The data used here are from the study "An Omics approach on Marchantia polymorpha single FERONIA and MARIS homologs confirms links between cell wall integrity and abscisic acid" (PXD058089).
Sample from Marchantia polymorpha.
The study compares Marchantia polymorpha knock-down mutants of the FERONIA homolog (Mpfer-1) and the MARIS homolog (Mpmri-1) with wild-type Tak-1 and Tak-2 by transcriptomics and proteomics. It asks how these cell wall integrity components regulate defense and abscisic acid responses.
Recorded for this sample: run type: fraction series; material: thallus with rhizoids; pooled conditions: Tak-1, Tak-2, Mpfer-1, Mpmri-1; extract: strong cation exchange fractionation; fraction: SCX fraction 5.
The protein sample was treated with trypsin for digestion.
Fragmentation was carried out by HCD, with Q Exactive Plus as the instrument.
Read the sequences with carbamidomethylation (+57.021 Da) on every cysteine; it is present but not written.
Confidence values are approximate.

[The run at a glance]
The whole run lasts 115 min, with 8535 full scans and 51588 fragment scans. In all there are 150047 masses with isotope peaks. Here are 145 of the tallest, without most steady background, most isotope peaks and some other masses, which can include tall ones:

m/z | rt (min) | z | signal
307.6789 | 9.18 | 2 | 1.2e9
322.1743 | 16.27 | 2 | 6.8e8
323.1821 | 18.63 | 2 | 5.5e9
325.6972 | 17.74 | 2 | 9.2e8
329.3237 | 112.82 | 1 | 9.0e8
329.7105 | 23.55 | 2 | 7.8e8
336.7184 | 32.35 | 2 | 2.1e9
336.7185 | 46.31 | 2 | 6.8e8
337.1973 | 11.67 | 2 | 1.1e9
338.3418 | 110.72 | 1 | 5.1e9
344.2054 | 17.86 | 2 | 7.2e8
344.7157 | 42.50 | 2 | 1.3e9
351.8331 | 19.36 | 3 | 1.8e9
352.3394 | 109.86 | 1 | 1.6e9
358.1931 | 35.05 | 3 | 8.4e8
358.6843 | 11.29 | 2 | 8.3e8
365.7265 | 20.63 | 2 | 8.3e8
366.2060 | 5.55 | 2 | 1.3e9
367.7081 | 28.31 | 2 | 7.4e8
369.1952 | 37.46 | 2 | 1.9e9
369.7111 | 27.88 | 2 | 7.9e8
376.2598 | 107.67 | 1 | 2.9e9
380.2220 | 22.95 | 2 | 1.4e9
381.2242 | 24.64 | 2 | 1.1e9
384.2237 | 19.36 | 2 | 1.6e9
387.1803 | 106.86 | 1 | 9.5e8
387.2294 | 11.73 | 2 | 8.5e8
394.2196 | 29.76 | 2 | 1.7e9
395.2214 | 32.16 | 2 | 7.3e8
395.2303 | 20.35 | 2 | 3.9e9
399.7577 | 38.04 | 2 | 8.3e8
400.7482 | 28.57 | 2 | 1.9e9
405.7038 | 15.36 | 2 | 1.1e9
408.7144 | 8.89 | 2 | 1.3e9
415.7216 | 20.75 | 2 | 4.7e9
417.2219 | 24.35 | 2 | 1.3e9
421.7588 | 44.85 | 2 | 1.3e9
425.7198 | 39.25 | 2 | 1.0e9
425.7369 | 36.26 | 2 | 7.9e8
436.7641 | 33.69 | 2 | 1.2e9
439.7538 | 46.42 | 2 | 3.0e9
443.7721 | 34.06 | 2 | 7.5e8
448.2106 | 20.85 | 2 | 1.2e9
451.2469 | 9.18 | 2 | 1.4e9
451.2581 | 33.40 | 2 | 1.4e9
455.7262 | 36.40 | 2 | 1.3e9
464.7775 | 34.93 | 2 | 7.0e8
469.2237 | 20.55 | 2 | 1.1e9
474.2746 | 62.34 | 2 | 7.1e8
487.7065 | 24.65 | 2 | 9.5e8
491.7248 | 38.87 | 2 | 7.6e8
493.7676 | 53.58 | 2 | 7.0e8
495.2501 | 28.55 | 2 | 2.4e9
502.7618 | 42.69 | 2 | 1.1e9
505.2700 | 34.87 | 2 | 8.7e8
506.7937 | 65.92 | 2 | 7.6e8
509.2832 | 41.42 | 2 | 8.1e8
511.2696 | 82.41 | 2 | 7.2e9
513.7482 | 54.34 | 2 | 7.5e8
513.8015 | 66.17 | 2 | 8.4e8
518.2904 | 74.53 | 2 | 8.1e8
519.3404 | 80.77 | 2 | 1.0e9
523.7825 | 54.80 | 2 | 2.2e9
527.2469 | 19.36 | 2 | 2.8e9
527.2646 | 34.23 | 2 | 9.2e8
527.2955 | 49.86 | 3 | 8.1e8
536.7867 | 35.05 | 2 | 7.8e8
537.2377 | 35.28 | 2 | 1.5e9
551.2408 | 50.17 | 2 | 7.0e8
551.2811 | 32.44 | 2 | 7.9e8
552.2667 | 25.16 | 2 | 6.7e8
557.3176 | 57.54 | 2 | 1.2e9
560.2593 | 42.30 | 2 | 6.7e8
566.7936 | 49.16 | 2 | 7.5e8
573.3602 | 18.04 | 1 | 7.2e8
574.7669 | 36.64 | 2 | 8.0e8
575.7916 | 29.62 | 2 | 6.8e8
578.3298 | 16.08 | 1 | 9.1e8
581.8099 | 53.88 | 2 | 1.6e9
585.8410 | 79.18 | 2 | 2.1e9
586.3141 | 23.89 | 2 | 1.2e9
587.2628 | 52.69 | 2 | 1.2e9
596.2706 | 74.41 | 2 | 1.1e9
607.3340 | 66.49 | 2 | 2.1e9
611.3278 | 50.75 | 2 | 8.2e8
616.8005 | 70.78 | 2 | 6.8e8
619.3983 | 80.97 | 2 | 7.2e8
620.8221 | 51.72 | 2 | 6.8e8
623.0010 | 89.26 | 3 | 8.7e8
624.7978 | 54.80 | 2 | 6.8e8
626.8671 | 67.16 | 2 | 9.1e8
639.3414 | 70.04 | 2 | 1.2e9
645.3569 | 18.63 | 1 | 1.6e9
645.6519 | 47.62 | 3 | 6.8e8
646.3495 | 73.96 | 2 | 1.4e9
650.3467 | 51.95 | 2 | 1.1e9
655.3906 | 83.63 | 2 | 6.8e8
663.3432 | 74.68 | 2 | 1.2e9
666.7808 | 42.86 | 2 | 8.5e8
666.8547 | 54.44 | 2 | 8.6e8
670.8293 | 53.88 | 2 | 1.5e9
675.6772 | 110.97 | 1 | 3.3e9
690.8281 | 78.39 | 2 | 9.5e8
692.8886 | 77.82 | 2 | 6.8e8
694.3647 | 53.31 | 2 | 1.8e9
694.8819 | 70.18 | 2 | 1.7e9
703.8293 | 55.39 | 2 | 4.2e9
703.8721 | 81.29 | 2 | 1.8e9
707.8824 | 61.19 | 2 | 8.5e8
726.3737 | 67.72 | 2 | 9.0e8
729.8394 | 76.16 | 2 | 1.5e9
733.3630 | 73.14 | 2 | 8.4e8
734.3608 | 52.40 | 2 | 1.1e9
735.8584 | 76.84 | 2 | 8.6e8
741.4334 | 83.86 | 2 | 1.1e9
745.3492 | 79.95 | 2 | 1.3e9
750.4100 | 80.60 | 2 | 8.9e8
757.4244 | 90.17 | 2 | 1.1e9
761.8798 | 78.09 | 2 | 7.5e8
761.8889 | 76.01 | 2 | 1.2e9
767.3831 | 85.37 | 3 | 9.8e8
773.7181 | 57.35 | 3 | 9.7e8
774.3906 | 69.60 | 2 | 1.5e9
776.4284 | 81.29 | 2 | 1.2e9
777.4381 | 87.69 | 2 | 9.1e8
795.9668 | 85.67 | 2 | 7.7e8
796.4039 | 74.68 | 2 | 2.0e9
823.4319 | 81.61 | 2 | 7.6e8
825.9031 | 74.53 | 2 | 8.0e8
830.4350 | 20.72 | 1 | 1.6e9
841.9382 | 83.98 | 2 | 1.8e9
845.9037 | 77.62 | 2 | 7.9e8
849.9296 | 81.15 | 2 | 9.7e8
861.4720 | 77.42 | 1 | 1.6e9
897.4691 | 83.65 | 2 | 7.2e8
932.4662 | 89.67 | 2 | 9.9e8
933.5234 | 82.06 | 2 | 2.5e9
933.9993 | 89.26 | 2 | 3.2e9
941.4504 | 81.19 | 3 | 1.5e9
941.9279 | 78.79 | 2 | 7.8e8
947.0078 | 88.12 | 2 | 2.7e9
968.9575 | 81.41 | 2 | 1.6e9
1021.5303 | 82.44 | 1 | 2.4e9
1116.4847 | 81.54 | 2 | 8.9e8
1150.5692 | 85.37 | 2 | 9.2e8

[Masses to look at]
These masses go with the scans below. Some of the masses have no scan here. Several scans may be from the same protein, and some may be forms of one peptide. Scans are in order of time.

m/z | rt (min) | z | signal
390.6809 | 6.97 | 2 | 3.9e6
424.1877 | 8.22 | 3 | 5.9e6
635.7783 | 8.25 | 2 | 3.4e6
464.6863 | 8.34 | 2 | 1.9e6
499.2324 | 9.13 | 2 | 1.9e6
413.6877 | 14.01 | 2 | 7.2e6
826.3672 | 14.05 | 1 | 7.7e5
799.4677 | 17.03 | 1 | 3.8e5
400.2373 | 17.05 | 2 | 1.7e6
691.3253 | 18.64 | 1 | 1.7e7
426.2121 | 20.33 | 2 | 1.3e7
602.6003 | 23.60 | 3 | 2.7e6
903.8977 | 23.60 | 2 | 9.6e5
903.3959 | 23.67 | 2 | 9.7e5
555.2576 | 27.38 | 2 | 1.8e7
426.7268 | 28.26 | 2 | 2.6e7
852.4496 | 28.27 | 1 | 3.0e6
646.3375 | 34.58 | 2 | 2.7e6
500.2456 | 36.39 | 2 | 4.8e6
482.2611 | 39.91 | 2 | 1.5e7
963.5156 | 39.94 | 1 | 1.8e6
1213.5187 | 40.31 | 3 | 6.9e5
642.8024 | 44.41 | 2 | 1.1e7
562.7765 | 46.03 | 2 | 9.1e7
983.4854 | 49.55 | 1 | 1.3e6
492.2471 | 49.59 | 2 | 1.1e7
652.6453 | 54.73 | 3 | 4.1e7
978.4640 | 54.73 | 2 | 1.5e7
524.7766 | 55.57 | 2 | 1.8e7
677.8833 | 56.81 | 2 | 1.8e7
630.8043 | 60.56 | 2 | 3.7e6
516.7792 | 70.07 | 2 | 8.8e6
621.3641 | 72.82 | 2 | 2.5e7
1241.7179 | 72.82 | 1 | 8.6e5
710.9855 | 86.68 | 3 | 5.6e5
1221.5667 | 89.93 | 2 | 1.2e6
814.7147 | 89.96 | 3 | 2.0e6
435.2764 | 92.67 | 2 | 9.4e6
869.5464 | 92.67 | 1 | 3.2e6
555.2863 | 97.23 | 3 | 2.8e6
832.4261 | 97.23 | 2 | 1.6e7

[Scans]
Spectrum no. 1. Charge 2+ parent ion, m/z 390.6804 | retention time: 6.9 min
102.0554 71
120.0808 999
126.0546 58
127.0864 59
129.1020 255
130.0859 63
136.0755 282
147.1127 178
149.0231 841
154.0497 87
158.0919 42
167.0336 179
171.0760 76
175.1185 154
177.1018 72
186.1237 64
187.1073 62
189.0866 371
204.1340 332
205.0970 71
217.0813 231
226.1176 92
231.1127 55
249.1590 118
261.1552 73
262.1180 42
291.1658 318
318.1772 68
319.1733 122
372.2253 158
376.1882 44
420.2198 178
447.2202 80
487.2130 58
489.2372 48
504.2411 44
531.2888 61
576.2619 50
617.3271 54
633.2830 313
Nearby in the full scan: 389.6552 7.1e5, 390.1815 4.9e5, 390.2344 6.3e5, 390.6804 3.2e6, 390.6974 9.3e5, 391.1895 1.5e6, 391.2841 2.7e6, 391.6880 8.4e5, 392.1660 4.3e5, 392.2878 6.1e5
Peaks accounted for: 147.1127 y1 +K | 261.1552 y2 +N | 318.1772 y3 +G | 447.2202 y4 +E | 576.2619 y5 +E | 633.2830 y6 +G | 205.0970 b2 +FG | 129.1020 y1-H2O | 130.0859 y1-NH3 | 177.1018 a2 | 102.0554 imm. E | 120.0808 imm. F
Top hit: FGEEGNK
Est. probability: 0.99

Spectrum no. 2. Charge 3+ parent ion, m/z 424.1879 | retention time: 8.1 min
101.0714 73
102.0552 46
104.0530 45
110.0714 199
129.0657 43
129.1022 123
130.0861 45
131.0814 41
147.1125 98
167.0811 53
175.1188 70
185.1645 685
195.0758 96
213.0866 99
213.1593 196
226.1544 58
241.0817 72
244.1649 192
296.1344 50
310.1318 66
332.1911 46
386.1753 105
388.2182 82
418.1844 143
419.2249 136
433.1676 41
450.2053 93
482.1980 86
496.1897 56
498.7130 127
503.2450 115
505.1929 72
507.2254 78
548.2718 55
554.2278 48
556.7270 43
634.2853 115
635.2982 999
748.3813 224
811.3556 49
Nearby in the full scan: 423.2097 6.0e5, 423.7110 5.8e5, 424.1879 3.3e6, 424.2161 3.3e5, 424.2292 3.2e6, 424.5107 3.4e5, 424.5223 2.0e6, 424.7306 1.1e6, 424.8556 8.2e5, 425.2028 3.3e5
Peaks accounted for: 147.1125 y1 +K | 244.1649 y2 +P | 388.2182 y4 +GS | 503.2450 y5 +N(deam) | 634.2853 y6 +M | 386.1753 y7(2+) +H | 450.2053 y9(2+) +GA | 507.2254 y10(2+) +N | 129.1022 y1-H2O | 130.0861 y1-NH3 | 226.1544 y2-H2O | 498.7130 y10-NH3(2+) | 241.0817 b2-NH3 | 482.1980 b5-H2O | 310.1318 b6-H2O(2+) | 433.1676 b8-H2O(2+) | 505.1929 b10-H2O(2+) | 101.0714 a1 | 418.1844 parent-H2O(3+) | 102.0552 imm. E | 104.0530 imm. M | 110.0714 imm. H
Top hit: QENGAHMN(deam)GSPK
Est. probability: 0.99

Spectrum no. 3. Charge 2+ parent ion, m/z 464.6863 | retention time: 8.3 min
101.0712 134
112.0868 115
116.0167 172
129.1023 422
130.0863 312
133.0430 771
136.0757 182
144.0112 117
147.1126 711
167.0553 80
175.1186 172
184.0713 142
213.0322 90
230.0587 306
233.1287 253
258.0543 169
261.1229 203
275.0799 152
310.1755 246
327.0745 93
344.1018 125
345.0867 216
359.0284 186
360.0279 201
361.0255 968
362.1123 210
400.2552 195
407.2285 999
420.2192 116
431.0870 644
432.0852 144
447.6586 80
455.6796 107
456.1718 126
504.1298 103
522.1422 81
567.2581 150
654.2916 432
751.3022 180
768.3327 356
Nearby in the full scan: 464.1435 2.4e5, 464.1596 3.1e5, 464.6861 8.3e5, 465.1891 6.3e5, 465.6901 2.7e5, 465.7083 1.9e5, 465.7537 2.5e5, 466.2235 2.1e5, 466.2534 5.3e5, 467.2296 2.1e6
Peaks accounted for: 147.1126 y1 +K | 310.1755 y2 +Y | 407.2285 y3 +P | 567.2581 y4 +C | 654.2916 y5 +S | 768.3327 y6 +N | 275.0799 b2 +CN | 362.1123 b3 +S | 522.1422 b4 +C | 129.1023 y1-H2O | 130.0863 y1-NH3 | 751.3022 y6-NH3 | 258.0543 b2-NH3 | 344.1018 b3-H2O | 345.0867 b3-NH3 | 504.1298 b4-H2O | 133.0430 a1 | 455.6796 parent-H2O(2+) | 456.1718 parent-NH3(2+) | 233.1287 internal PY-CO | 261.1229 internal PY | 136.0757 imm. Y
Top hit: CNSCPYK
Est. probability: 0.99

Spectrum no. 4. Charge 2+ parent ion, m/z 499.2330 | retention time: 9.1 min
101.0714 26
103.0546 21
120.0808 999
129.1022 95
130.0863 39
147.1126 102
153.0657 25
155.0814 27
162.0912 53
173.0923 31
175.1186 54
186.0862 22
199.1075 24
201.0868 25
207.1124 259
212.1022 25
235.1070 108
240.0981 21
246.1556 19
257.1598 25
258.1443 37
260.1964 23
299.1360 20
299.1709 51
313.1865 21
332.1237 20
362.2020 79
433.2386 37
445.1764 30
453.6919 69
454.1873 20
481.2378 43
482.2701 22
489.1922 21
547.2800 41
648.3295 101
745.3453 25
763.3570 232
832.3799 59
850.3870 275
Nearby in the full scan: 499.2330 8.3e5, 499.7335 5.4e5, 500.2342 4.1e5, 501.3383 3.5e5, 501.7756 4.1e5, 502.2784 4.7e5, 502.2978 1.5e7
Peaks accounted for: 147.1126 y1 +K | 362.2020 y3 +SQ | 433.2386 y4 +A | 547.2800 y5 +N | 648.3295 y6 +T | 763.3570 y7 +D | 850.3870 y8 +S | 235.1070 b2 +FS | 129.1022 y1-H2O | 130.0863 y1-NH3 | 257.1598 y2-H2O | 258.1443 y2-NH3 | 745.3453 y7-H2O | 832.3799 y8-H2O | 332.1237 b3-H2O | 207.1124 a2 | 186.0862 internal NA | 101.0714 imm. Q | 120.0808 imm. F
Top hit: FSDTNASQK
Est. probability: 0.99

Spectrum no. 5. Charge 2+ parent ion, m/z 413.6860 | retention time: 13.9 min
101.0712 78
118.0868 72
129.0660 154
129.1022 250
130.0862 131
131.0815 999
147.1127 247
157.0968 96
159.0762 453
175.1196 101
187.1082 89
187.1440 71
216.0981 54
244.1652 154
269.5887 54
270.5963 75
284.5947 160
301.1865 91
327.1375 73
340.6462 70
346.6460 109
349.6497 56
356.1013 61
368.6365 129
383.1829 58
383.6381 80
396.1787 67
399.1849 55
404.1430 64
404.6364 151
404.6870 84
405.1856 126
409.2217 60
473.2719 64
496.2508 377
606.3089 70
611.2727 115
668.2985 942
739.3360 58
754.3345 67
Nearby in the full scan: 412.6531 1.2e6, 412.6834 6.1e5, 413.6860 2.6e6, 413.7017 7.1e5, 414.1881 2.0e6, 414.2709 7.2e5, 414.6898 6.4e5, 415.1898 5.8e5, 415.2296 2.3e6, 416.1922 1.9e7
Peaks accounted for: 175.1196 y1 +R | 409.2217 y3 +FS | 496.2508 y4 +S | 611.2727 y5 +D | 668.2985 y6 +G | 739.3360 y7 +A | 159.0762 b2 +SA | 216.0981 b3 +G | 131.0815 a2 | 404.6870 parent-H2O(2+) | 101.0712 internal AG-CO | 129.0660 internal AG
Top hit: SAGDSFSR
Est. probability: 0.90

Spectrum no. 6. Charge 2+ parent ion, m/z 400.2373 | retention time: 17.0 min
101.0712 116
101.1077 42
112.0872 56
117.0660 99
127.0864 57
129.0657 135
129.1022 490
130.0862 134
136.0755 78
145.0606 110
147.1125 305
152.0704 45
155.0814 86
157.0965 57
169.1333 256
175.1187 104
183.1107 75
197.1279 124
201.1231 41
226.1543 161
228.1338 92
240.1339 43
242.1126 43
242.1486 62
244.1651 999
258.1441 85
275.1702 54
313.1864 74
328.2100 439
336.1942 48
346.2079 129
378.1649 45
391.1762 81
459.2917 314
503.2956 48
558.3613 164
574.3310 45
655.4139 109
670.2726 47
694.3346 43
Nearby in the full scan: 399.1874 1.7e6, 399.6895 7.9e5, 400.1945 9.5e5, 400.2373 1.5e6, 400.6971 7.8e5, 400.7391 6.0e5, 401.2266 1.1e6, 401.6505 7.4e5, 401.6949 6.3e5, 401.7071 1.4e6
Peaks accounted for: 147.1125 y1 +K | 275.1702 y2 +Q | 346.2079 y3 +A | 459.2917 y4 +L | 558.3613 y5 +V | 655.4139 y6 +P | 328.2100 y6(2+) | 145.0606 b2 +SG | 242.1126 b3 +P | 129.1022 y1-H2O | 130.0862 y1-NH3 | 258.1441 y2-NH3 | 117.0660 a2 | 313.1864 internal LAQ | 101.0712 imm. Q | 101.1077 imm. K
Top hit: SGPVLAQK
Est. probability: 0.99

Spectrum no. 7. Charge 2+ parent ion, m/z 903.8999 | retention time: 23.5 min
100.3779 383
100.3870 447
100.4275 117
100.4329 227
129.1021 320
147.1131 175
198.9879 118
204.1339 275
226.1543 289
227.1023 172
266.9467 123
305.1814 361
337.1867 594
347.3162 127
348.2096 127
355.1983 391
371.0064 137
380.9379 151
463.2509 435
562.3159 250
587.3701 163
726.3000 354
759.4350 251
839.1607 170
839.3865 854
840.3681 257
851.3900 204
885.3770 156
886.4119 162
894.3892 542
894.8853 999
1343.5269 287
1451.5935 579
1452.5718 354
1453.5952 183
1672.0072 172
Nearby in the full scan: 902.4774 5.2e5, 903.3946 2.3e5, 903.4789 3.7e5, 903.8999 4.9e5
Peaks accounted for: 147.1131 y1 +K | 204.1339 y2 +G | 305.1814 y3 +T | 463.2509 y5 +GT | 562.3159 y6 +V | 851.3900 y8 +CE | 1451.5935 y14 | 726.3000 y14(2+) | 226.1543 b2 +KP | 355.1983 b3 +E | 840.3681 b8 | 1343.5269 b12 | 129.1021 y1-H2O | 337.1867 b3-H2O | 894.3892 parent-H2O(2+) | 894.8853 parent-NH3(2+) | 227.1023 internal PE
Top hit: KPEPSADDDCEVGTTGK via the M+1 peak
Est. probability: 0.99

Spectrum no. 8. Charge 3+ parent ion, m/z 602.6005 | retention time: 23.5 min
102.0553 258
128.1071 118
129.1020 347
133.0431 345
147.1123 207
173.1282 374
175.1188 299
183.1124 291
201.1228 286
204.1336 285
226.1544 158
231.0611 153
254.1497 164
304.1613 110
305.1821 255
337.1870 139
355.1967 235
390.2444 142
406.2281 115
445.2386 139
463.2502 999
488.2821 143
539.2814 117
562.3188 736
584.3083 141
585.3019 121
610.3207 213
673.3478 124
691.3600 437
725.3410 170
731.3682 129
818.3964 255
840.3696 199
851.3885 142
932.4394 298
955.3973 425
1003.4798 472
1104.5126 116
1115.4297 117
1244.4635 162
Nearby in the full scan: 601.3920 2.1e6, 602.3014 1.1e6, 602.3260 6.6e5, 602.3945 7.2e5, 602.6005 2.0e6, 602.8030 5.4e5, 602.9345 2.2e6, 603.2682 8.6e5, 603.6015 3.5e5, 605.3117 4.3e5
Peaks accounted for: 147.1123 y1 +K | 204.1336 y2 +G | 305.1821 y3 +T | 406.2281 y4 +T | 463.2502 y5 +G | 562.3188 y6 +V | 691.3600 y7 +E | 851.3885 y8 +C | 226.1544 b2 +KP | 355.1967 b3 +E | 539.2814 b5 +PS | 610.3207 b6 +A | 725.3410 b7 +D | 840.3696 b8 +D | 955.3973 b9 +D | 1115.4297 b10 +C | 1244.4635 b11 +E | 129.1020 y1-H2O | 445.2386 y5-H2O | 673.3478 y7-H2O | 337.1870 b3-H2O | 231.0611 internal DD | 102.0553 imm. E | 133.0431 imm. C(cam)
Top hit: KPEPSADDDCEVGTTGK
Est. probability: 0.99

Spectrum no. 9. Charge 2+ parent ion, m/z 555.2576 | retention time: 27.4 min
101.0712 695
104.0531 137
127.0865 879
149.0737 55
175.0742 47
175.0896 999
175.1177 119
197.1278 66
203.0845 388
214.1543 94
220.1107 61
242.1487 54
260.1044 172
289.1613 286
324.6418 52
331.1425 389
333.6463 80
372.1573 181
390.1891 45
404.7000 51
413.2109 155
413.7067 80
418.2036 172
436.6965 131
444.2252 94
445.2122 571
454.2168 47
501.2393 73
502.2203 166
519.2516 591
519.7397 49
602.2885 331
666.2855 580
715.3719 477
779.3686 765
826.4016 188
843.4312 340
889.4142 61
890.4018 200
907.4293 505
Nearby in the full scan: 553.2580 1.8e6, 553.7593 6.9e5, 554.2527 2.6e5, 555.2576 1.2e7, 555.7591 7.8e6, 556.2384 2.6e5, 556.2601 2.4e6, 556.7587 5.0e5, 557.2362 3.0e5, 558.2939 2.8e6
Peaks accounted for: 175.1177 y1 +R | 289.1613 y2 +N | 418.2036 y3 +E | 519.2516 y4 +T | 666.2855 y5 +M(ox) | 333.6463 y5(2+) | 779.3686 y6 +L | 390.1891 y6(2+) | 907.4293 y7 +Q | 454.2168 y7(2+) | 519.7397 y8(2+) +M | 203.0845 b2 +AM | 331.1425 b3 +Q | 444.2252 b4 +L | 501.2393 y4-H2O | 502.2203 y4-NH3 | 602.2885 y5-CH4SO | 324.6418 y5-H2O(2+) | 715.3719 y6-CH4SO | 843.4312 y7-CH4SO | 889.4142 y7-H2O | 890.4018 y7-NH3 | 445.2122 y7-H2O(2+) | 175.0896 a2 | 214.1543 internal QL-CO | 242.1487 internal QL | 260.1044 internal MQ | 101.0712 imm. Q | 104.0531 imm. M
Top hit: AMQLM(ox)TENR
Est. probability: 0.99

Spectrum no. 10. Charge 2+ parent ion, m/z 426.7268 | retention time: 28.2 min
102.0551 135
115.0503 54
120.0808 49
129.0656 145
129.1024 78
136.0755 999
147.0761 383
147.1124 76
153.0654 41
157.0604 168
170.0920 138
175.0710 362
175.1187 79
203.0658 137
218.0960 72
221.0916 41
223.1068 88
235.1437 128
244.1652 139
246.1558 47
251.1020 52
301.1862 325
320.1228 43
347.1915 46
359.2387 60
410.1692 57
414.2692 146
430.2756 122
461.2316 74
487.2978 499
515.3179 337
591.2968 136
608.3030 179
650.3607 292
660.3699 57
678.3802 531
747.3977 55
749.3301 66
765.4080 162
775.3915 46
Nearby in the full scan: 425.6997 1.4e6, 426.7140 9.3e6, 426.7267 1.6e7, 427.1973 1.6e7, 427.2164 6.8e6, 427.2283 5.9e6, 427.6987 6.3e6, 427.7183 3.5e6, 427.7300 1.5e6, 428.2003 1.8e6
Peaks accounted for: 147.1124 y1 +K | 244.1652 y2 +P | 301.1862 y3 +G | 414.2692 y4 +I | 515.3179 y5 +T | 678.3802 y6 +Y | 765.4080 y7 +S | 175.0710 b2 +SS | 129.1024 y1-H2O | 660.3699 y6-H2O | 747.3977 y7-H2O | 157.0604 b2-H2O | 320.1228 b3-H2O | 147.0761 a2 | 223.1068 internal SY-CO | 251.1020 internal SY | 136.0755 imm. Y
Top hit: SSYTIGPK
Est. probability: 0.99

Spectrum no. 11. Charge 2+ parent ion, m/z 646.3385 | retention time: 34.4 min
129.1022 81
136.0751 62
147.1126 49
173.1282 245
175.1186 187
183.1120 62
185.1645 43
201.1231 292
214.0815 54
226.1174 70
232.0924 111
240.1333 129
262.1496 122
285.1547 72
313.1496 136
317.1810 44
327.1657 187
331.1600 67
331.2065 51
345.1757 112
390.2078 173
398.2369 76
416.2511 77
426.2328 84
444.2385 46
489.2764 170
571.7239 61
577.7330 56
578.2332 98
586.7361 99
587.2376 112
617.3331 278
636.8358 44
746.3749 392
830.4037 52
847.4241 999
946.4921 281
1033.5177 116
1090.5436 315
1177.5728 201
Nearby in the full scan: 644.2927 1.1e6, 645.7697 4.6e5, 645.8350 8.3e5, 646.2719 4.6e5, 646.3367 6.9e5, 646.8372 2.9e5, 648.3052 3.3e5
Peaks accounted for: 175.1186 y1 +R | 262.1496 y2 +S | 390.2078 y3 +Q | 489.2764 y4 +V | 617.3331 y5 +Q | 746.3749 y6 +E | 847.4241 y7 +T | 946.4921 y8 +V | 1033.5177 y9 +S | 1090.5436 y10 +G | 1177.5728 y11 +S | 201.1231 b2 +LS | 345.1757 b4 +GS | 444.2385 b5 +V | 830.4037 y7-NH3 | 183.1120 b2-H2O | 240.1333 b3-H2O | 327.1657 b4-H2O | 426.2328 b5-H2O | 173.1282 a2 | 317.1810 a4 | 416.2511 a5 | 214.0815 internal SGS-H2O | 232.0924 internal SGS | 331.1600 internal SGSV
Top hit: LSGSVTEQVQSR via the M+1 peak
Est. probability: 0.99

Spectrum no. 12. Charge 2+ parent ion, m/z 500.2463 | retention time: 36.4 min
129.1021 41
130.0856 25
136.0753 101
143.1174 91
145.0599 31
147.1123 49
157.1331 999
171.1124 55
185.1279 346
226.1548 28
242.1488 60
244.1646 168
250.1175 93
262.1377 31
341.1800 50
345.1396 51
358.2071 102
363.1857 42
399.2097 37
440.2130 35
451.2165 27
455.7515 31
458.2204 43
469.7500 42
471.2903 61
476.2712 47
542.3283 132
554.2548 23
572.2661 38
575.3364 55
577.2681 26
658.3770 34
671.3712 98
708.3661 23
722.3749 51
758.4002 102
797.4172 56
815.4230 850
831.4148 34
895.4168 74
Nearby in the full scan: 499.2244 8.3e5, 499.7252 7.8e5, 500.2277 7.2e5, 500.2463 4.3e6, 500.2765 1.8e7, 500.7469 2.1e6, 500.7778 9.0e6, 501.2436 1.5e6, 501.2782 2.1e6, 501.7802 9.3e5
Peaks accounted for: 147.1123 y1 +K | 262.1377 y2 +D | 363.1857 y3 +T | 476.2712 y4 +L | 575.3364 y5 +V | 722.3749 y6 +M(ox) | 129.1021 y1-H2O | 130.0856 y1-NH3 | 658.3770 y6-CH4SO | 250.1175 a2 | 136.0753 imm. Y
Top hit: NYM(ox)VLTDK
Est. probability: 0.90
Probably mixed in: ALGSEALNPK, 2+, precursor 500.28. Ions: 185.1279 b2 | 242.1488 b3 | 244.1646 y2 | 358.2071 y3 | 458.2204 b5 | 471.2903 y4 | 542.3283 y5 | 671.3712 y6 | 758.4002 y7 | 815.4230 y8

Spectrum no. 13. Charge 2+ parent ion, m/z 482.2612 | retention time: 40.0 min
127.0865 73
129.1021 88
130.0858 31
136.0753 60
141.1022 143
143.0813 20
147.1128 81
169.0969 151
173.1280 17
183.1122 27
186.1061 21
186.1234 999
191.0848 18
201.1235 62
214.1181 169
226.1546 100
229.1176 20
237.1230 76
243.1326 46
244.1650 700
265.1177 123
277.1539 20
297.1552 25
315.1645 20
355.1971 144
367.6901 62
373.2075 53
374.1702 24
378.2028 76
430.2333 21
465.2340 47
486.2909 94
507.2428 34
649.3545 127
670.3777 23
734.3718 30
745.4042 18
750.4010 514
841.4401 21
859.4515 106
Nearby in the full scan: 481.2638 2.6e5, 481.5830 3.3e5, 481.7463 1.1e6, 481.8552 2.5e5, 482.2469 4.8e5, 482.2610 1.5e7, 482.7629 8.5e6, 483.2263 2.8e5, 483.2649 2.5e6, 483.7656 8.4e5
Peaks accounted for: 147.1128 y1 +K | 244.1650 y2 +P | 373.2075 y3 +E | 486.2909 y4 +L | 649.3545 y5 +Y | 750.4010 y6 +T | 214.1181 b2 +NV | 315.1645 b3 +T | 129.1021 y1-H2O | 130.0858 y1-NH3 | 226.1546 y2-H2O | 355.1971 y3-H2O | 297.1552 b3-H2O | 186.1234 a2 | 173.1280 internal VT-CO | 183.1122 internal VT-H2O | 201.1235 internal VT | 237.1230 internal TY-CO | 243.1326 internal LE | 265.1177 internal TY | 277.1539 internal YL | 378.2028 internal TYL | 507.2428 internal TYLE | 136.0753 imm. Y
Top hit: NVTYLEPK
Est. probability: 0.99

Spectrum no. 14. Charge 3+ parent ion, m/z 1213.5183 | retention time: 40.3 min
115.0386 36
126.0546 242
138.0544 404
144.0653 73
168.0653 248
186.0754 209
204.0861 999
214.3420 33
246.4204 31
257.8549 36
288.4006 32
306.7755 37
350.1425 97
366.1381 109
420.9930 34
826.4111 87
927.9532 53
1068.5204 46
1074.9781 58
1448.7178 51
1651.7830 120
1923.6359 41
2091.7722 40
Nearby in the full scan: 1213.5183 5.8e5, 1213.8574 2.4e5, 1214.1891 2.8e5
Peaks accounted for: no ion series assigned
Top hit: no confident match

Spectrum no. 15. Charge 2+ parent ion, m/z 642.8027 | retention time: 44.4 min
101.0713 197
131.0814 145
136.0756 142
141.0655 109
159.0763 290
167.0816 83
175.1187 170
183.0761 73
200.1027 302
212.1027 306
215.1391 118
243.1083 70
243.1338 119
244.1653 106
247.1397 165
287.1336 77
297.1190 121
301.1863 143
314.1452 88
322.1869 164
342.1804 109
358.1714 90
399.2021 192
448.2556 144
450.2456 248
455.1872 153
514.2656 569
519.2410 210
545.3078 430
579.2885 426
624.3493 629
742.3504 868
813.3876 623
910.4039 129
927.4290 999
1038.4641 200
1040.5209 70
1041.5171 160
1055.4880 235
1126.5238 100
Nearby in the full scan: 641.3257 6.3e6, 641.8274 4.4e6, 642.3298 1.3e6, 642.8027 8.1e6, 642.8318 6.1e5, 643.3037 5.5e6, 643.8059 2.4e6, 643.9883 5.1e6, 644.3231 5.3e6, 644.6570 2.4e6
Peaks accounted for: 175.1187 y1 +R | 322.1869 y2 +F | 450.2456 y3 +Q | 579.2885 y4 +E | 742.3504 y5 +Y | 813.3876 y6 +A | 927.4290 y7 +N | 1055.4880 y8 +Q | 1126.5238 y9 +A | 159.0763 b2 +AS | 358.1714 b4 +AQ | 910.4039 y7-NH3 | 1038.4641 y8-NH3 | 519.2410 y8-H2O(2+) | 141.0655 b2-H2O | 212.1027 b3-H2O | 455.1872 b5-NH3 | 131.0814 a2 | 200.1027 internal AQ | 243.1083 internal QN | 287.1336 internal SAQ | 314.1452 internal AQN | 101.0713 imm. Q | 136.0756 imm. Y
Top hit: ASAQNAYEQFR
Est. probability: 0.99

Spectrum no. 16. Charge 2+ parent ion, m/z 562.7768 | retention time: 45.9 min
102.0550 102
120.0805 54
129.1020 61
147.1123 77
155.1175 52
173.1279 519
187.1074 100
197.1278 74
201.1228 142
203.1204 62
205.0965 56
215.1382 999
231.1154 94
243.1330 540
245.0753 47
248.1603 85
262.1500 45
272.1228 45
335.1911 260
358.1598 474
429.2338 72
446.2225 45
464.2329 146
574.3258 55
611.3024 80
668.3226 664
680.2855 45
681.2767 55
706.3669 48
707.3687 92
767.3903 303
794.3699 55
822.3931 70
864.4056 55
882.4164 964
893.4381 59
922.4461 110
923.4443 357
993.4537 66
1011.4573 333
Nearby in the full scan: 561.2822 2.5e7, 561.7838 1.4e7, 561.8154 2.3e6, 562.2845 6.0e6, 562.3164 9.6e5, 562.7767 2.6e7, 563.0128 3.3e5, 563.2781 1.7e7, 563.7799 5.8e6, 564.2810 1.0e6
Peaks accounted for: 147.1123 y1 +K | 248.1603 y2 +T | 335.1911 y3 +S | 464.2329 y4 +E | 611.3024 y5 +F | 668.3226 y6 +G | 767.3903 y7 +V | 882.4164 y8 +D | 1011.4573 y9 +E | 243.1330 b2 +LE | 358.1598 b3 +D | 129.1020 y1-H2O | 446.2225 y4-H2O | 864.4056 y8-H2O | 993.4537 y9-H2O | 215.1382 a2 | 205.0965 internal GF | 245.0753 internal ED | 272.1228 internal DVG | 102.0550 imm. E | 120.0805 imm. F
Top hit: LEDVGFESTK
Est. probability: 0.99

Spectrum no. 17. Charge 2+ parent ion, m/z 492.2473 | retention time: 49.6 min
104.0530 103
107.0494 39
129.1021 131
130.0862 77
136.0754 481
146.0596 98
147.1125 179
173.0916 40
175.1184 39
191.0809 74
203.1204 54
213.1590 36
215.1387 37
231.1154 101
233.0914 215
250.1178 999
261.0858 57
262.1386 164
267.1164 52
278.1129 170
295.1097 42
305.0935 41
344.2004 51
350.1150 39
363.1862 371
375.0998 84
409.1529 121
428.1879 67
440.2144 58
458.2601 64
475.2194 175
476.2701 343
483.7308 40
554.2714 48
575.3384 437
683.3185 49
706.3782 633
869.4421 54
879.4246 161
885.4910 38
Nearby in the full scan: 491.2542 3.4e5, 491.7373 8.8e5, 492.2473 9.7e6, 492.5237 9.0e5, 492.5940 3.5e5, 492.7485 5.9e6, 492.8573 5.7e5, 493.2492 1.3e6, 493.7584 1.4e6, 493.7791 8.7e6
Relative to scan 12, the neutral mass is about 16.00 Da lighter. Recurring here: that scan's y1, y2, y3, y4 and y5. Shifted by that mass: scan 12's y6 to 706.3782.
Peaks accounted for: 147.1125 y1 +K | 262.1386 y2 +D | 363.1862 y3 +T | 476.2701 y4 +L | 575.3384 y5 +V | 706.3782 y6 +M | 869.4421 y7 +Y | 278.1129 b2 +NY | 409.1529 b3 +M | 129.1021 y1-H2O | 130.0862 y1-NH3 | 458.2601 y4-H2O | 261.0858 b2-NH3 | 250.1178 a2 | 483.7308 parent-NH3(2+) | 203.1204 internal MV-CO | 213.1590 internal VL | 215.1387 internal LT | 231.1154 internal MV | 267.1164 internal YM-CO | 295.1097 internal YM | 344.2004 internal MVL | 104.0530 imm. M | 136.0754 imm. Y
Top hit: NYMVLTDK
Est. probability: 0.99

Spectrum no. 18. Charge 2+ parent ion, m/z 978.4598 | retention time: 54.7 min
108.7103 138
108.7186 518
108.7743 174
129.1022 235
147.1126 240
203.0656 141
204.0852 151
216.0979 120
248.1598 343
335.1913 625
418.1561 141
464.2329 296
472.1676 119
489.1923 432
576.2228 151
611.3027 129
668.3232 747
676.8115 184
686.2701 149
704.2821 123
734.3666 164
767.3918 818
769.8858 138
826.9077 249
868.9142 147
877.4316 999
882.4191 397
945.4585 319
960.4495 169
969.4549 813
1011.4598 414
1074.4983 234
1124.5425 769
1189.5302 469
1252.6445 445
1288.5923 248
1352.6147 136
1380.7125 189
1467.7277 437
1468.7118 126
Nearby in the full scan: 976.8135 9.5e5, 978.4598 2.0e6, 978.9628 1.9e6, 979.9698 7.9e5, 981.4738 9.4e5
Relative to scan 16, this peptide measures about 831.37 Da heavier. Recurring here: that scan's y2, y3, y4, y5, y6, y7, y8 and y9. Shifted by that mass: that scan's b2 to 1074.4983 (b10 here), b3 to 1189.5302 (b11 here).
Peaks accounted for: 147.1126 y1 +K | 248.1598 y2 +T | 335.1913 y3 +S | 464.2329 y4 +E | 611.3027 y5 +F | 668.3232 y6 +G | 767.3918 y7 +V | 882.4191 y8 +D | 1011.4598 y9 +E | 1124.5425 y10 +L | 1252.6445 y11 +K | 1467.7277 y13 +SQ | 734.3666 y13(2+) | 769.8858 y14(2+) +A | 826.9077 y15(2+) +N | 877.4316 y16(2+) +T | 203.0656 b2 +SD | 418.1561 b4 +TN | 489.1923 b5 +A | 576.2228 b6 +S | 704.2821 b7 +Q | 945.4585 b9 +KL | 1074.4983 b10 +E | 1189.5302 b11 +D | 1288.5923 b12 +V | 129.1022 y1-H2O | 868.9142 y16-NH3(2+) | 472.1676 b5-NH3 | 686.2701 b7-H2O | 969.4549 parent-H2O(2+) | 216.0979 internal TN
Top hit: SDTNASQKLEDVGFESTK
Est. probability: 0.99

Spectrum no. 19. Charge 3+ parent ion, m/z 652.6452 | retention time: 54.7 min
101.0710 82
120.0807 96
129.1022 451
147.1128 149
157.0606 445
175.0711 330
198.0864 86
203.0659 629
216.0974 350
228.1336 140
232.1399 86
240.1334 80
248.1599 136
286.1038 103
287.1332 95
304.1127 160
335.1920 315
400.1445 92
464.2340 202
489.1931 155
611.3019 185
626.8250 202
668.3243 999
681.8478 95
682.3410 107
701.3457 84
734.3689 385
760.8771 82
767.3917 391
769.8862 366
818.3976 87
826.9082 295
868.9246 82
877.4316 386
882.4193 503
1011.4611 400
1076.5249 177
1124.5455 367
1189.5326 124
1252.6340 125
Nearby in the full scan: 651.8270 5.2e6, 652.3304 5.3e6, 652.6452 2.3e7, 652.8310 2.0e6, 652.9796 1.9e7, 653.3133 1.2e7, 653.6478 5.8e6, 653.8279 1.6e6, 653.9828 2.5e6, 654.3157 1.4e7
Same neutral mass as scan 18, at another charge and at about the same time. Recurring here: that scan's y8, y9, y10, y11, y13(2+), y14(2+), y15(2+) and y16(2+).
Peaks accounted for: 147.1128 y1 +K | 248.1599 y2 +T | 335.1920 y3 +S | 464.2340 y4 +E | 611.3019 y5 +F | 668.3243 y6 +G | 767.3917 y7 +V | 882.4193 y8 +D | 1011.4611 y9 +E | 1124.5455 y10 +L | 1252.6340 y11 +K | 626.8250 y11(2+) | 734.3689 y13(2+) +SQ | 769.8862 y14(2+) +A | 826.9082 y15(2+) +N | 877.4316 y16(2+) +T | 203.0659 b2 +SD | 304.1127 b3 +T | 489.1931 b5 +NA | 1189.5326 b11 | 129.1022 y1-H2O | 681.8478 y12-H2O(2+) | 682.3410 y12-NH3(2+) | 760.8771 y14-H2O(2+) | 818.3976 y15-NH3(2+) | 868.9246 y16-NH3(2+) | 286.1038 b3-H2O | 400.1445 b4-H2O | 175.0711 a2 | 198.0864 internal TN-H2O | 216.0974 internal TN | 287.1332 internal TNA | 101.0710 imm. Q | 120.0807 imm. F
Top hit: SDTNASQKLEDVGFESTK
Est. probability: 0.99

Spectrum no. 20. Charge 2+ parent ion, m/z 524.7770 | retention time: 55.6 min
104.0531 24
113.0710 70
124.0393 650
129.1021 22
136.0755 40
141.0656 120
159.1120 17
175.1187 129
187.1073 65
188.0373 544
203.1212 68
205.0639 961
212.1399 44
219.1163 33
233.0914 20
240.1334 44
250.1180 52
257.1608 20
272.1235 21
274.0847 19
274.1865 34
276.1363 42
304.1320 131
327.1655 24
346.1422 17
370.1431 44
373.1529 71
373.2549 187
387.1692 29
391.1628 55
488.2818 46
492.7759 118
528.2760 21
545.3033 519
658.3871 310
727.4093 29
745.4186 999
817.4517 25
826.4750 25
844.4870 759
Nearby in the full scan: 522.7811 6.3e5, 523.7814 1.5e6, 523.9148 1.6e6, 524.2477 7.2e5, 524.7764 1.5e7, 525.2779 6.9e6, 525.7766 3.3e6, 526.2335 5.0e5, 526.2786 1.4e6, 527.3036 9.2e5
Peaks accounted for: 175.1187 y1 +R | 274.1865 y2 +V | 373.2549 y3 +V | 488.2818 y4 +D | 545.3033 y5 +G | 658.3871 y6 +I | 745.4186 y7 +S | 844.4870 y8 +V | 205.0639 b2 +GM(ox) | 304.1320 b3 +V | 391.1628 b4 +S | 257.1608 y2-NH3 | 528.2760 y5-NH3 | 727.4093 y7-H2O | 826.4750 y8-H2O | 141.0656 b2-CH4SO | 240.1334 b3-CH4SO | 327.1655 b4-CH4SO | 373.1529 b4-H2O | 276.1363 a3 | 492.7759 parent-CH4SO(2+) | 159.1120 internal VS-CO | 187.1073 internal VS | 272.1235 internal GDV | 104.0531 imm. M
Top hit: GM(ox)VSIGDVVR
Est. probability: 0.99

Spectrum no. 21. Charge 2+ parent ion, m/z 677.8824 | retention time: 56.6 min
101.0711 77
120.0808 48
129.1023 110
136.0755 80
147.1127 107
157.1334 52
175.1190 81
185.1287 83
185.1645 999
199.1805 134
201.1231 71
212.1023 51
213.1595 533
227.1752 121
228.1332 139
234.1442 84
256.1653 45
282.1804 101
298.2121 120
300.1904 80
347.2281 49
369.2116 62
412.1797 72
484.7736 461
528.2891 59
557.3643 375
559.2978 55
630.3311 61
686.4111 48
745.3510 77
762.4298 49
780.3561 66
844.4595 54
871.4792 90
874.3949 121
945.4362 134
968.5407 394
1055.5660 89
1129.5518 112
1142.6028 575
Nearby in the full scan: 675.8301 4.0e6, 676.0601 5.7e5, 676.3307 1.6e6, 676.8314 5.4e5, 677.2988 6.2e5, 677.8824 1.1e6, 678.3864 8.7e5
Peaks accounted for: 147.1127 y1 +K | 234.1442 y2 +S | 347.2281 y3 +L | 557.3643 y5 +PI | 686.4111 y6 +E | 871.4792 y8 +NA | 968.5407 y9 +P | 484.7736 y9(2+) | 1055.5660 y10 +S | 528.2891 y10(2+) | 1142.6028 y11 +S | 213.1595 b2 +VI | 300.1904 b3 +S | 129.1023 y1-H2O | 282.1804 b3-H2O | 369.2116 b4-H2O | 185.1645 a2 | 199.1805 internal IL-CO | 201.1231 internal IS | 212.1023 internal PN | 227.1752 internal IL | 412.1797 internal PNAE
Top hit: VISSPNAEPILSK
Est. probability: 0.99

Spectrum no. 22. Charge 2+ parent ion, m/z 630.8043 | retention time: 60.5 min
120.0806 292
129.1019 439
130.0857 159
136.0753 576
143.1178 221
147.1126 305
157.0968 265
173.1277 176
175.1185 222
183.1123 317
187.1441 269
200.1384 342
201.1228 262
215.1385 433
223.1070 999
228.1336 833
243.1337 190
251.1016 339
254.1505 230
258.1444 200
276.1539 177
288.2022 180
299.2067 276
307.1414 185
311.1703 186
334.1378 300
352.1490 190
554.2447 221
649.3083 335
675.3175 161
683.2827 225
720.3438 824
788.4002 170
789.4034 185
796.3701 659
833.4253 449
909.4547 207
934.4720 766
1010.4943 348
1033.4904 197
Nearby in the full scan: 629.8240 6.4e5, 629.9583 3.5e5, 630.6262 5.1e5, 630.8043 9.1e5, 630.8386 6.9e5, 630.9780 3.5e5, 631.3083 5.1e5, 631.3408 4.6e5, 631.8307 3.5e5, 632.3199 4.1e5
Peaks accounted for: 147.1126 y1 +K | 276.1539 y2 +E | 554.2447 y4 +YD | 683.2827 y5 +E | 796.3701 y6 +I | 909.4547 y7 +I | 1010.4943 y8 +T | 251.1016 b2 +SY | 352.1490 b3 +T | 129.1019 y1-H2O | 130.0857 y1-NH3 | 258.1444 y2-H2O | 334.1378 b3-H2O | 223.1070 a2 | 136.0753 imm. Y
Top hit: SYTIIEYDEK
Est. probability: 0.99
Probably mixed in: VGAVTIATNMAGR, 2+, precursor 630.84. Ions: 157.0968 b2 | 175.1185 y1 | 228.1336 b3 | 649.3083 y6 | 720.3438 y7 | 833.4253 y8 | 934.4720 y9

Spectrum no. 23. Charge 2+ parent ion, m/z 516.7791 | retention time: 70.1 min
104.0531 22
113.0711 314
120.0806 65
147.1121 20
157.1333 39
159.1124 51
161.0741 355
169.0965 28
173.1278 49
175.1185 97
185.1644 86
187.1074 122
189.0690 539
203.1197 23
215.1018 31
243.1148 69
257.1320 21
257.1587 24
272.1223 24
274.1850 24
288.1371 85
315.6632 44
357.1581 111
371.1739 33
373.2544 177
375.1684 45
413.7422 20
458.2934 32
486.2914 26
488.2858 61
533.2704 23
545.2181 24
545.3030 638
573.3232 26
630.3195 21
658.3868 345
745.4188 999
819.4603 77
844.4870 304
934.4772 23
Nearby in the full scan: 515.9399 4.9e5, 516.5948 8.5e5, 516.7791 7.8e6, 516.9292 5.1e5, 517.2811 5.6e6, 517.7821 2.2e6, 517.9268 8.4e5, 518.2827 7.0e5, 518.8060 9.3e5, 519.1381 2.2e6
Relative to scan 20, this peptide measures about 16.00 Da lighter. Recurring here: that scan's y1, y2, y3, y4, y5, y6, y7 and y8. Moved by the same mass: scan 20's b2 to 189.0690, b3 to 288.1371, b4 to 375.1684.
Peaks accounted for: 175.1185 y1 +R | 274.1850 y2 +V | 373.2544 y3 +V | 488.2858 y4 +D | 545.3030 y5 +G | 658.3868 y6 +I | 745.4188 y7 +S | 844.4870 y8 +V | 189.0690 b2 +GM | 288.1371 b3 +V | 375.1684 b4 +S | 257.1587 y2-NH3 | 413.7422 y8-H2O(2+) | 357.1581 b4-H2O | 161.0741 a2 | 159.1124 internal VS-CO | 169.0965 internal VS-H2O | 187.1074 internal VS | 215.1018 internal DV | 272.1223 internal GDV | 104.0531 imm. M
Top hit: GMVSIGDVVR
Est. probability: 0.99

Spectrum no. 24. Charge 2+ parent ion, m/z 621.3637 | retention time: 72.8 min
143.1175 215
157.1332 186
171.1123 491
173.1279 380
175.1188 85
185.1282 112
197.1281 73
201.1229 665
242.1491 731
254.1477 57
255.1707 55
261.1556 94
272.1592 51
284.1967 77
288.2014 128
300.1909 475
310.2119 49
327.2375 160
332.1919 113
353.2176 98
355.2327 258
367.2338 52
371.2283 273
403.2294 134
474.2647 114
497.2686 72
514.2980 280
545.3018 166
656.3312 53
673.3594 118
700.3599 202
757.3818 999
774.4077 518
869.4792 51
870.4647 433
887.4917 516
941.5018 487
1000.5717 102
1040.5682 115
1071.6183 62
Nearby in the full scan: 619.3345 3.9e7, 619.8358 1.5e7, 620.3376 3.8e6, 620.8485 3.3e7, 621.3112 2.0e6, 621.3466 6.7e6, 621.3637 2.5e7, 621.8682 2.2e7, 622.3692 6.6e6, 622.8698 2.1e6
Peaks accounted for: 261.1556 y3 +GGK | 332.1919 y4 +A | 403.2294 y5 +A | 474.2647 y6 +A | 545.3018 y7 +A | 673.3594 y8 +Q | 774.4077 y9 +T | 887.4917 y10 +L | 1000.5717 y11 +I | 1071.6183 y12 +A | 171.1123 b2 +GL | 242.1491 b3 +A | 355.2327 b4 +I | 656.3312 y8-NH3 | 757.3818 y9-NH3 | 869.4792 y10-H2O | 870.4647 y10-NH3 | 143.1175 a2 | 327.2375 a4 | 157.1332 internal LA-CO | 185.1282 internal LA
Top hit: GLAILTQAAAAGGK
Est. probability: 0.99

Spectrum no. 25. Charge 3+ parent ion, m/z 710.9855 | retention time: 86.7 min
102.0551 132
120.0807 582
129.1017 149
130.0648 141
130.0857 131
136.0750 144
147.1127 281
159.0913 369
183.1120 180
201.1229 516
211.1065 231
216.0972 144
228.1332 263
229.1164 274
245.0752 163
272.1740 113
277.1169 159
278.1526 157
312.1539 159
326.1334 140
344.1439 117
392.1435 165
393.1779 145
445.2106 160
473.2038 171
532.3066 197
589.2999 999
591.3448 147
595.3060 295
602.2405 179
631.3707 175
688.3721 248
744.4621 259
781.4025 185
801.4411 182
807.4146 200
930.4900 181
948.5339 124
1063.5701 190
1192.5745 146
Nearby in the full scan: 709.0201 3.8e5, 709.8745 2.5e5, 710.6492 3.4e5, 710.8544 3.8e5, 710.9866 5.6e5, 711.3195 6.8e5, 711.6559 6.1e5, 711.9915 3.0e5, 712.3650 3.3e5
Peaks accounted for: 147.1127 y1 +K | 595.3060 y5 | 781.4025 y7 +SV | 216.0972 b3 +ASG | 129.1017 y1-H2O | 130.0857 y1-NH3 | 136.0750 imm. Y | 159.0913 imm. W
Top hit: ASGAWLWCSTDDSVYDAVK
Est. probability: 0.60
Lower-ranked matches: anything else (0.40)
Probably mixed in: EVDFELVPVDMK, 2+, precursor 710.85. Ions: 229.1164 b2 | 278.1526 y2 | 344.1439 b3 | 393.1779 y3 | 589.2999 y5 | 688.3721 y6 | 930.4900 y8

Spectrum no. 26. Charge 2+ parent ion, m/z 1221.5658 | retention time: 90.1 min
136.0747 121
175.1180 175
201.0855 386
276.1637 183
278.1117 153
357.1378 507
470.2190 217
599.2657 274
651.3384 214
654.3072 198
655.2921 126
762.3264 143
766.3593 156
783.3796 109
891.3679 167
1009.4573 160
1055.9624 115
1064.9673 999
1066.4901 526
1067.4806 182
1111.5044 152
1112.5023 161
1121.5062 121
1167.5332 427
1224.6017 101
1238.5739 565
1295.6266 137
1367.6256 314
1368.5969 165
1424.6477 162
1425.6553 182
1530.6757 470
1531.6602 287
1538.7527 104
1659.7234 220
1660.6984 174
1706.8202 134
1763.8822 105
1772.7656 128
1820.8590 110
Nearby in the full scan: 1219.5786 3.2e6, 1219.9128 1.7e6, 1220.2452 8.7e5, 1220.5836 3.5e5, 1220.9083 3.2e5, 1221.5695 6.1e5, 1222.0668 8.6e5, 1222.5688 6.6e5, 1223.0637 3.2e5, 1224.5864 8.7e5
Peaks accounted for: 175.1180 y1 +R | 276.1637 y2 +T | 651.3384 y5 +EFV | 766.3593 y6 +D | 1009.4573 y8 +GW | 1066.4901 y9 +G | 1167.5332 y10 +T | 1238.5739 y11 +A | 1367.6256 y12 +E | 1530.6757 y13 +Y | 1659.7234 y14 +E | 1064.9673 y19(2+) | 1121.5062 y20(2+) +L | 201.0855 b2 +EA | 783.3796 b8 | 1055.9624 y19-H2O(2+) | 1112.5023 y20-H2O(2+) | 357.1378 internal PSGD | 470.2190 internal PSGDL | 599.2657 internal PSGDLE | 136.0747 imm. Y
Top hit: EALPSGDLEYEATGGWDEFVTR
Est. probability: 0.90

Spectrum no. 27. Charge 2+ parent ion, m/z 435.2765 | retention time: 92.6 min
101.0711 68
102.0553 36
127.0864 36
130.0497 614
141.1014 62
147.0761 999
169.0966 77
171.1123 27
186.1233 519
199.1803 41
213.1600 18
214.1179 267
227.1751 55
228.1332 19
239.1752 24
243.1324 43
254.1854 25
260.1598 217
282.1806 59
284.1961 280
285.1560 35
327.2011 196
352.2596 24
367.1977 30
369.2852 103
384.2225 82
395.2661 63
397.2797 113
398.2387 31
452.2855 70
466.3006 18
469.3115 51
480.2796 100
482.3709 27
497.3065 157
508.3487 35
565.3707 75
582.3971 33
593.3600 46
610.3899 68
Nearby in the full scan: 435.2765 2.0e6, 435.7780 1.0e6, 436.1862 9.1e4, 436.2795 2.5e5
Peaks accounted for: 147.0761 y1 +Q | 260.1598 y2 +L | 214.1179 b2 +NV | 327.2011 b3 +L | 497.3065 b5 +LG | 610.3899 b6 +L | 130.0497 y1-NH3 | 243.1324 y2-NH3 | 480.2796 b5-NH3 | 593.3600 b6-NH3 | 186.1233 a2 | 469.3115 a5 | 582.3971 a6 | 171.1123 internal LG | 199.1803 internal LL-CO | 213.1600 internal VL | 227.1751 internal LL | 284.1961 internal LLG | 397.2797 internal LLGL | 101.0711 imm. Q
Top hit: NVLLGLLQ
Est. probability: 0.98

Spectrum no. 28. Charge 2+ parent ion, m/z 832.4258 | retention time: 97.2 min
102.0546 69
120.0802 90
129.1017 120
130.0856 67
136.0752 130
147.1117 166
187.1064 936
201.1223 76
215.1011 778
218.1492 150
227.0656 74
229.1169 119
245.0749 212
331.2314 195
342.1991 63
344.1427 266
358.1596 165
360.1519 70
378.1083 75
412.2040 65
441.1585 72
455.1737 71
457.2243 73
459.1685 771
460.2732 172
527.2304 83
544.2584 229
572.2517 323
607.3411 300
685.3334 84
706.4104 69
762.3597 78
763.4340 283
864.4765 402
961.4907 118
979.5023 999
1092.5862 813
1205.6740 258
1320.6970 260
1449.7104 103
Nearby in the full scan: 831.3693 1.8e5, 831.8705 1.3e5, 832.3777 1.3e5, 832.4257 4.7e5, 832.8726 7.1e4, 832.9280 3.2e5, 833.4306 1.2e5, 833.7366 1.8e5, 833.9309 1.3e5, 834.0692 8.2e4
Peaks accounted for: 147.1117 y1 +K | 218.1492 y2 +A | 331.2314 y3 +L | 460.2732 y4 +E | 607.3411 y5 +F | 706.4104 y6 +V | 763.4340 y7 +G | 864.4765 y8 +T | 979.5023 y9 +D | 1092.5862 y10 +L | 1205.6740 y11 +L | 1320.6970 y12 +D | 215.1011 b2 +DV | 344.1427 b3 +E | 459.1685 b4 +D | 572.2517 b5 +L | 685.3334 b6 +L | 129.1017 y1-H2O | 130.0856 y1-NH3 | 201.1223 y2-NH3 | 961.4907 y9-H2O | 441.1585 b4-H2O | 187.1064 a2 | 544.2584 a5 | 227.0656 internal ED-H2O | 229.1169 internal VE | 245.0749 internal ED | 342.1991 internal DLL | 358.1596 internal EDL | 457.2243 internal VEDL | 102.0546 imm. E | 120.0802 imm. F
Top hit: DVEDLLDTGVFELAK
Est. probability: 0.99

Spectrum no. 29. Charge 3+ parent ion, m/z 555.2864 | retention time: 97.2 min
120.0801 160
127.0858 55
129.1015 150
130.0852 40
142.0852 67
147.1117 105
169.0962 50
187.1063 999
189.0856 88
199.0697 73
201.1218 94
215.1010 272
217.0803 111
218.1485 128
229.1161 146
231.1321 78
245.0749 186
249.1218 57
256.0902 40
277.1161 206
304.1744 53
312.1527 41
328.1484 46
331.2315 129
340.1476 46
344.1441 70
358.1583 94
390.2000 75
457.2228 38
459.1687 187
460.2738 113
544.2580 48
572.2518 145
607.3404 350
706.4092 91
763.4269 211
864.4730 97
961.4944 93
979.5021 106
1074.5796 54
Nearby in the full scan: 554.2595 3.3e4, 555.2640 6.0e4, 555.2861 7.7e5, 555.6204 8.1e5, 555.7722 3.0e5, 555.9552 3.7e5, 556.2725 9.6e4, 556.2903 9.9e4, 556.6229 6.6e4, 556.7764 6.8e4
Same neutral mass as scan 28, at another charge and at about the same time. The peaks in common include that scan's y2, y3, y4, y5, y6, y7, y8 and y9.
Peaks accounted for: 147.1117 y1 +K | 218.1485 y2 +A | 331.2315 y3 +L | 460.2738 y4 +E | 607.3404 y5 +F | 304.1744 y5(2+) | 706.4092 y6 +V | 763.4269 y7 +G | 864.4730 y8 +T | 979.5021 y9 +D | 215.1010 b2 +DV | 344.1441 b3 +E | 459.1687 b4 +D | 572.2518 b5 +L | 129.1015 y1-H2O | 130.0852 y1-NH3 | 201.1218 y2-NH3 | 961.4944 y9-H2O | 1074.5796 y10-H2O | 187.1063 a2 | 544.2580 a5 | 189.0856 internal DT-CO | 199.0697 internal DT-H2O | 217.0803 internal DT | 229.1161 internal VE | 245.0749 internal ED | 249.1218 internal FE-CO | 277.1161 internal FE | 340.1476 internal EDL-H2O | 358.1583 internal EDL | 390.2000 internal FEL | 457.2228 internal VEDL | 120.0801 imm. F
Top hit: DVEDLLDTGVFELAK
Est. probability: 0.99

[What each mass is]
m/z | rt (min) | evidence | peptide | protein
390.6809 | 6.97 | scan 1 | FGEEGNK | Hexosyltransferase (A0A176WJN6)
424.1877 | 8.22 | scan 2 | QENGAHMN(deam)GSPK | Anamorsin homolog (A0AAF6BI97)
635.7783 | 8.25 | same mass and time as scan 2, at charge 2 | QENGAHMN(deam)GSPK | Anamorsin homolog (A0AAF6BI97)
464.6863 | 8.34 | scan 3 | CNSCPYK | Anamorsin homolog (A0AAF6BI97)
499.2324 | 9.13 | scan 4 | FSDTNASQK | CBS domain-containing protein (A0A176VE52)
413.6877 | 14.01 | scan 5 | SAGDSFSR | Peptidase S49 domain-containing protein (A0A176VXB6)
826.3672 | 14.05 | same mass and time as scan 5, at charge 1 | SAGDSFSR | Peptidase S49 domain-containing protein (A0A176VXB6)
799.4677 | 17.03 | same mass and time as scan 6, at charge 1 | SGPVLAQK | Hexosyltransferase (A0A176WJN6)
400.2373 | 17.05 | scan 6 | SGPVLAQK | Hexosyltransferase (A0A176WJN6)
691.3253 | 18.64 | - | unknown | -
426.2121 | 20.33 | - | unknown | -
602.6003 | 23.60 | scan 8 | KPEPSADDDCEVGTTGK | Anamorsin homolog (A0AAF6BI97)
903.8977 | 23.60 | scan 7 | KPEPSADDDCEVGTTGK via the M+1 peak | Anamorsin homolog (A0AAF6BI97)
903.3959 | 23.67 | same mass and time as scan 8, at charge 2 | KPEPSADDDCEVGTTGK | Anamorsin homolog (A0AAF6BI97)
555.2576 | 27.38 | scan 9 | AMQLM(ox)TENR | CBS domain-containing protein (A0A176VE52)
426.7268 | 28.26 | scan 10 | SSYTIGPK | Uncharacterized protein (A0A176WI59)
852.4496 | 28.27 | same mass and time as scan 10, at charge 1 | SSYTIGPK | Uncharacterized protein (A0A176WI59)
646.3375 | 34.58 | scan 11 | LSGSVTEQVQSR via the M+1 peak | Peptidase S49 domain-containing protein (A0A176VXB6)
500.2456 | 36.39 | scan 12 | NYM(ox)VLTDK | Uncharacterized protein (A0A176WI59)
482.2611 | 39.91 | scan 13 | NVTYLEPK | Metallo-beta-lactamase domain-containing protein (A0A176W220)
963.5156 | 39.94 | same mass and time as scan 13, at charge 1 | NVTYLEPK | Metallo-beta-lactamase domain-containing protein (A0A176W220)
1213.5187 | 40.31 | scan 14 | unknown | -
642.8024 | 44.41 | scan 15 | ASAQNAYEQFR | Peptidase S49 domain-containing protein (A0A176VXB6)
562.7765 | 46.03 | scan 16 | LEDVGFESTK | CBS domain-containing protein (A0A176VE52)
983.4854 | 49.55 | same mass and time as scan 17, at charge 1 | NYMVLTDK | Uncharacterized protein (A0A176WI59)
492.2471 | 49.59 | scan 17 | NYMVLTDK | Uncharacterized protein (A0A176WI59)
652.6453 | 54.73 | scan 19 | SDTNASQKLEDVGFESTK | CBS domain-containing protein (A0A176VE52)
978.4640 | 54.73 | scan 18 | SDTNASQKLEDVGFESTK | CBS domain-containing protein (A0A176VE52)
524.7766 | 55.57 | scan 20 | GM(ox)VSIGDVVR | CBS domain-containing protein (A0A176VE52)
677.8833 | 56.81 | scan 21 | VISSPNAEPILSK | Metallo-beta-lactamase domain-containing protein (A0A176W220)
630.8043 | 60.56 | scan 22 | SYTIIEYDEK | Uncharacterized protein (A0AAF6BRV9)
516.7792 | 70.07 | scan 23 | GMVSIGDVVR | CBS domain-containing protein (A0A176VE52)
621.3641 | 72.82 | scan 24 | GLAILTQAAAAGGK | Anamorsin homolog (A0AAF6BI97)
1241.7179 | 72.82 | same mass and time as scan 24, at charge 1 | GLAILTQAAAAGGK | Anamorsin homolog (A0AAF6BI97)
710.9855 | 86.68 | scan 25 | ASGAWLWCSTDDSVYDAVK (uncertain) | CBS domain-containing protein (A0A176VE52), if the peptide is right
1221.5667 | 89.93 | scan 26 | EALPSGDLEYEATGGWDEFVTR | Peptidase S49 domain-containing protein (A0A176VXB6)
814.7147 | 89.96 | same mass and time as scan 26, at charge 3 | EALPSGDLEYEATGGWDEFVTR | Peptidase S49 domain-containing protein (A0A176VXB6)
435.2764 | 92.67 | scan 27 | NVLLGLLQ | Uncharacterized protein (A0A176WI59)
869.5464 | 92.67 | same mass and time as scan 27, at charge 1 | NVLLGLLQ | Uncharacterized protein (A0A176WI59)
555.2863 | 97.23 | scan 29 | DVEDLLDTGVFELAK | Peptidase S49 domain-containing protein (A0A176VXB6)
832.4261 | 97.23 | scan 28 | DVEDLLDTGVFELAK | Peptidase S49 domain-containing protein (A0A176VXB6)

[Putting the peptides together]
- Scans 1 and 6: 2 peptides of Hexosyltransferase (AXG93_2153s1060, A0A176WJN6). These scans cover residues 266-273 and 285-291 of its 454 residues.
- Scans 2, 3, 7, 8 and 24: 4 peptides of Anamorsin homolog (Mp_5g14280, A0AAF6BI97). These scans cover residues 38-51, 184-195, 244-260 and 308-314 of its 336 residues.
- Scans 4, 9, 16, 18, 19, 20 and 23: 5 peptides of CBS domain-containing protein (AXG93_4751s1240, A0A176VE52). These scans cover residues 30-48, 146-154 and 168-177 of its 198 residues. Scan 25 may belong here too.
- Scans 5, 11, 15, 26, 28 and 29: 5 peptides of Peptidase S49 domain-containing protein (AXG93_458s1030, A0A176VXB6). These scans cover residues 263-284, 306-317, 436-443, 479-493 and 706-716 of its 854 residues.
- Scans 10, 12, 17 and 27: 3 peptides of Uncharacterized protein (AXG93_1865s1190, A0A176WI59). These scans cover residues 163-170, 184-191 and 236-243 of its 243 residues.
- Scans 13 and 21: 2 peptides of Metallo-beta-lactamase domain-containing protein (AXG93_4542s1120, A0A176W220). These scans cover residues 188-200 and 204-211 of its 367 residues.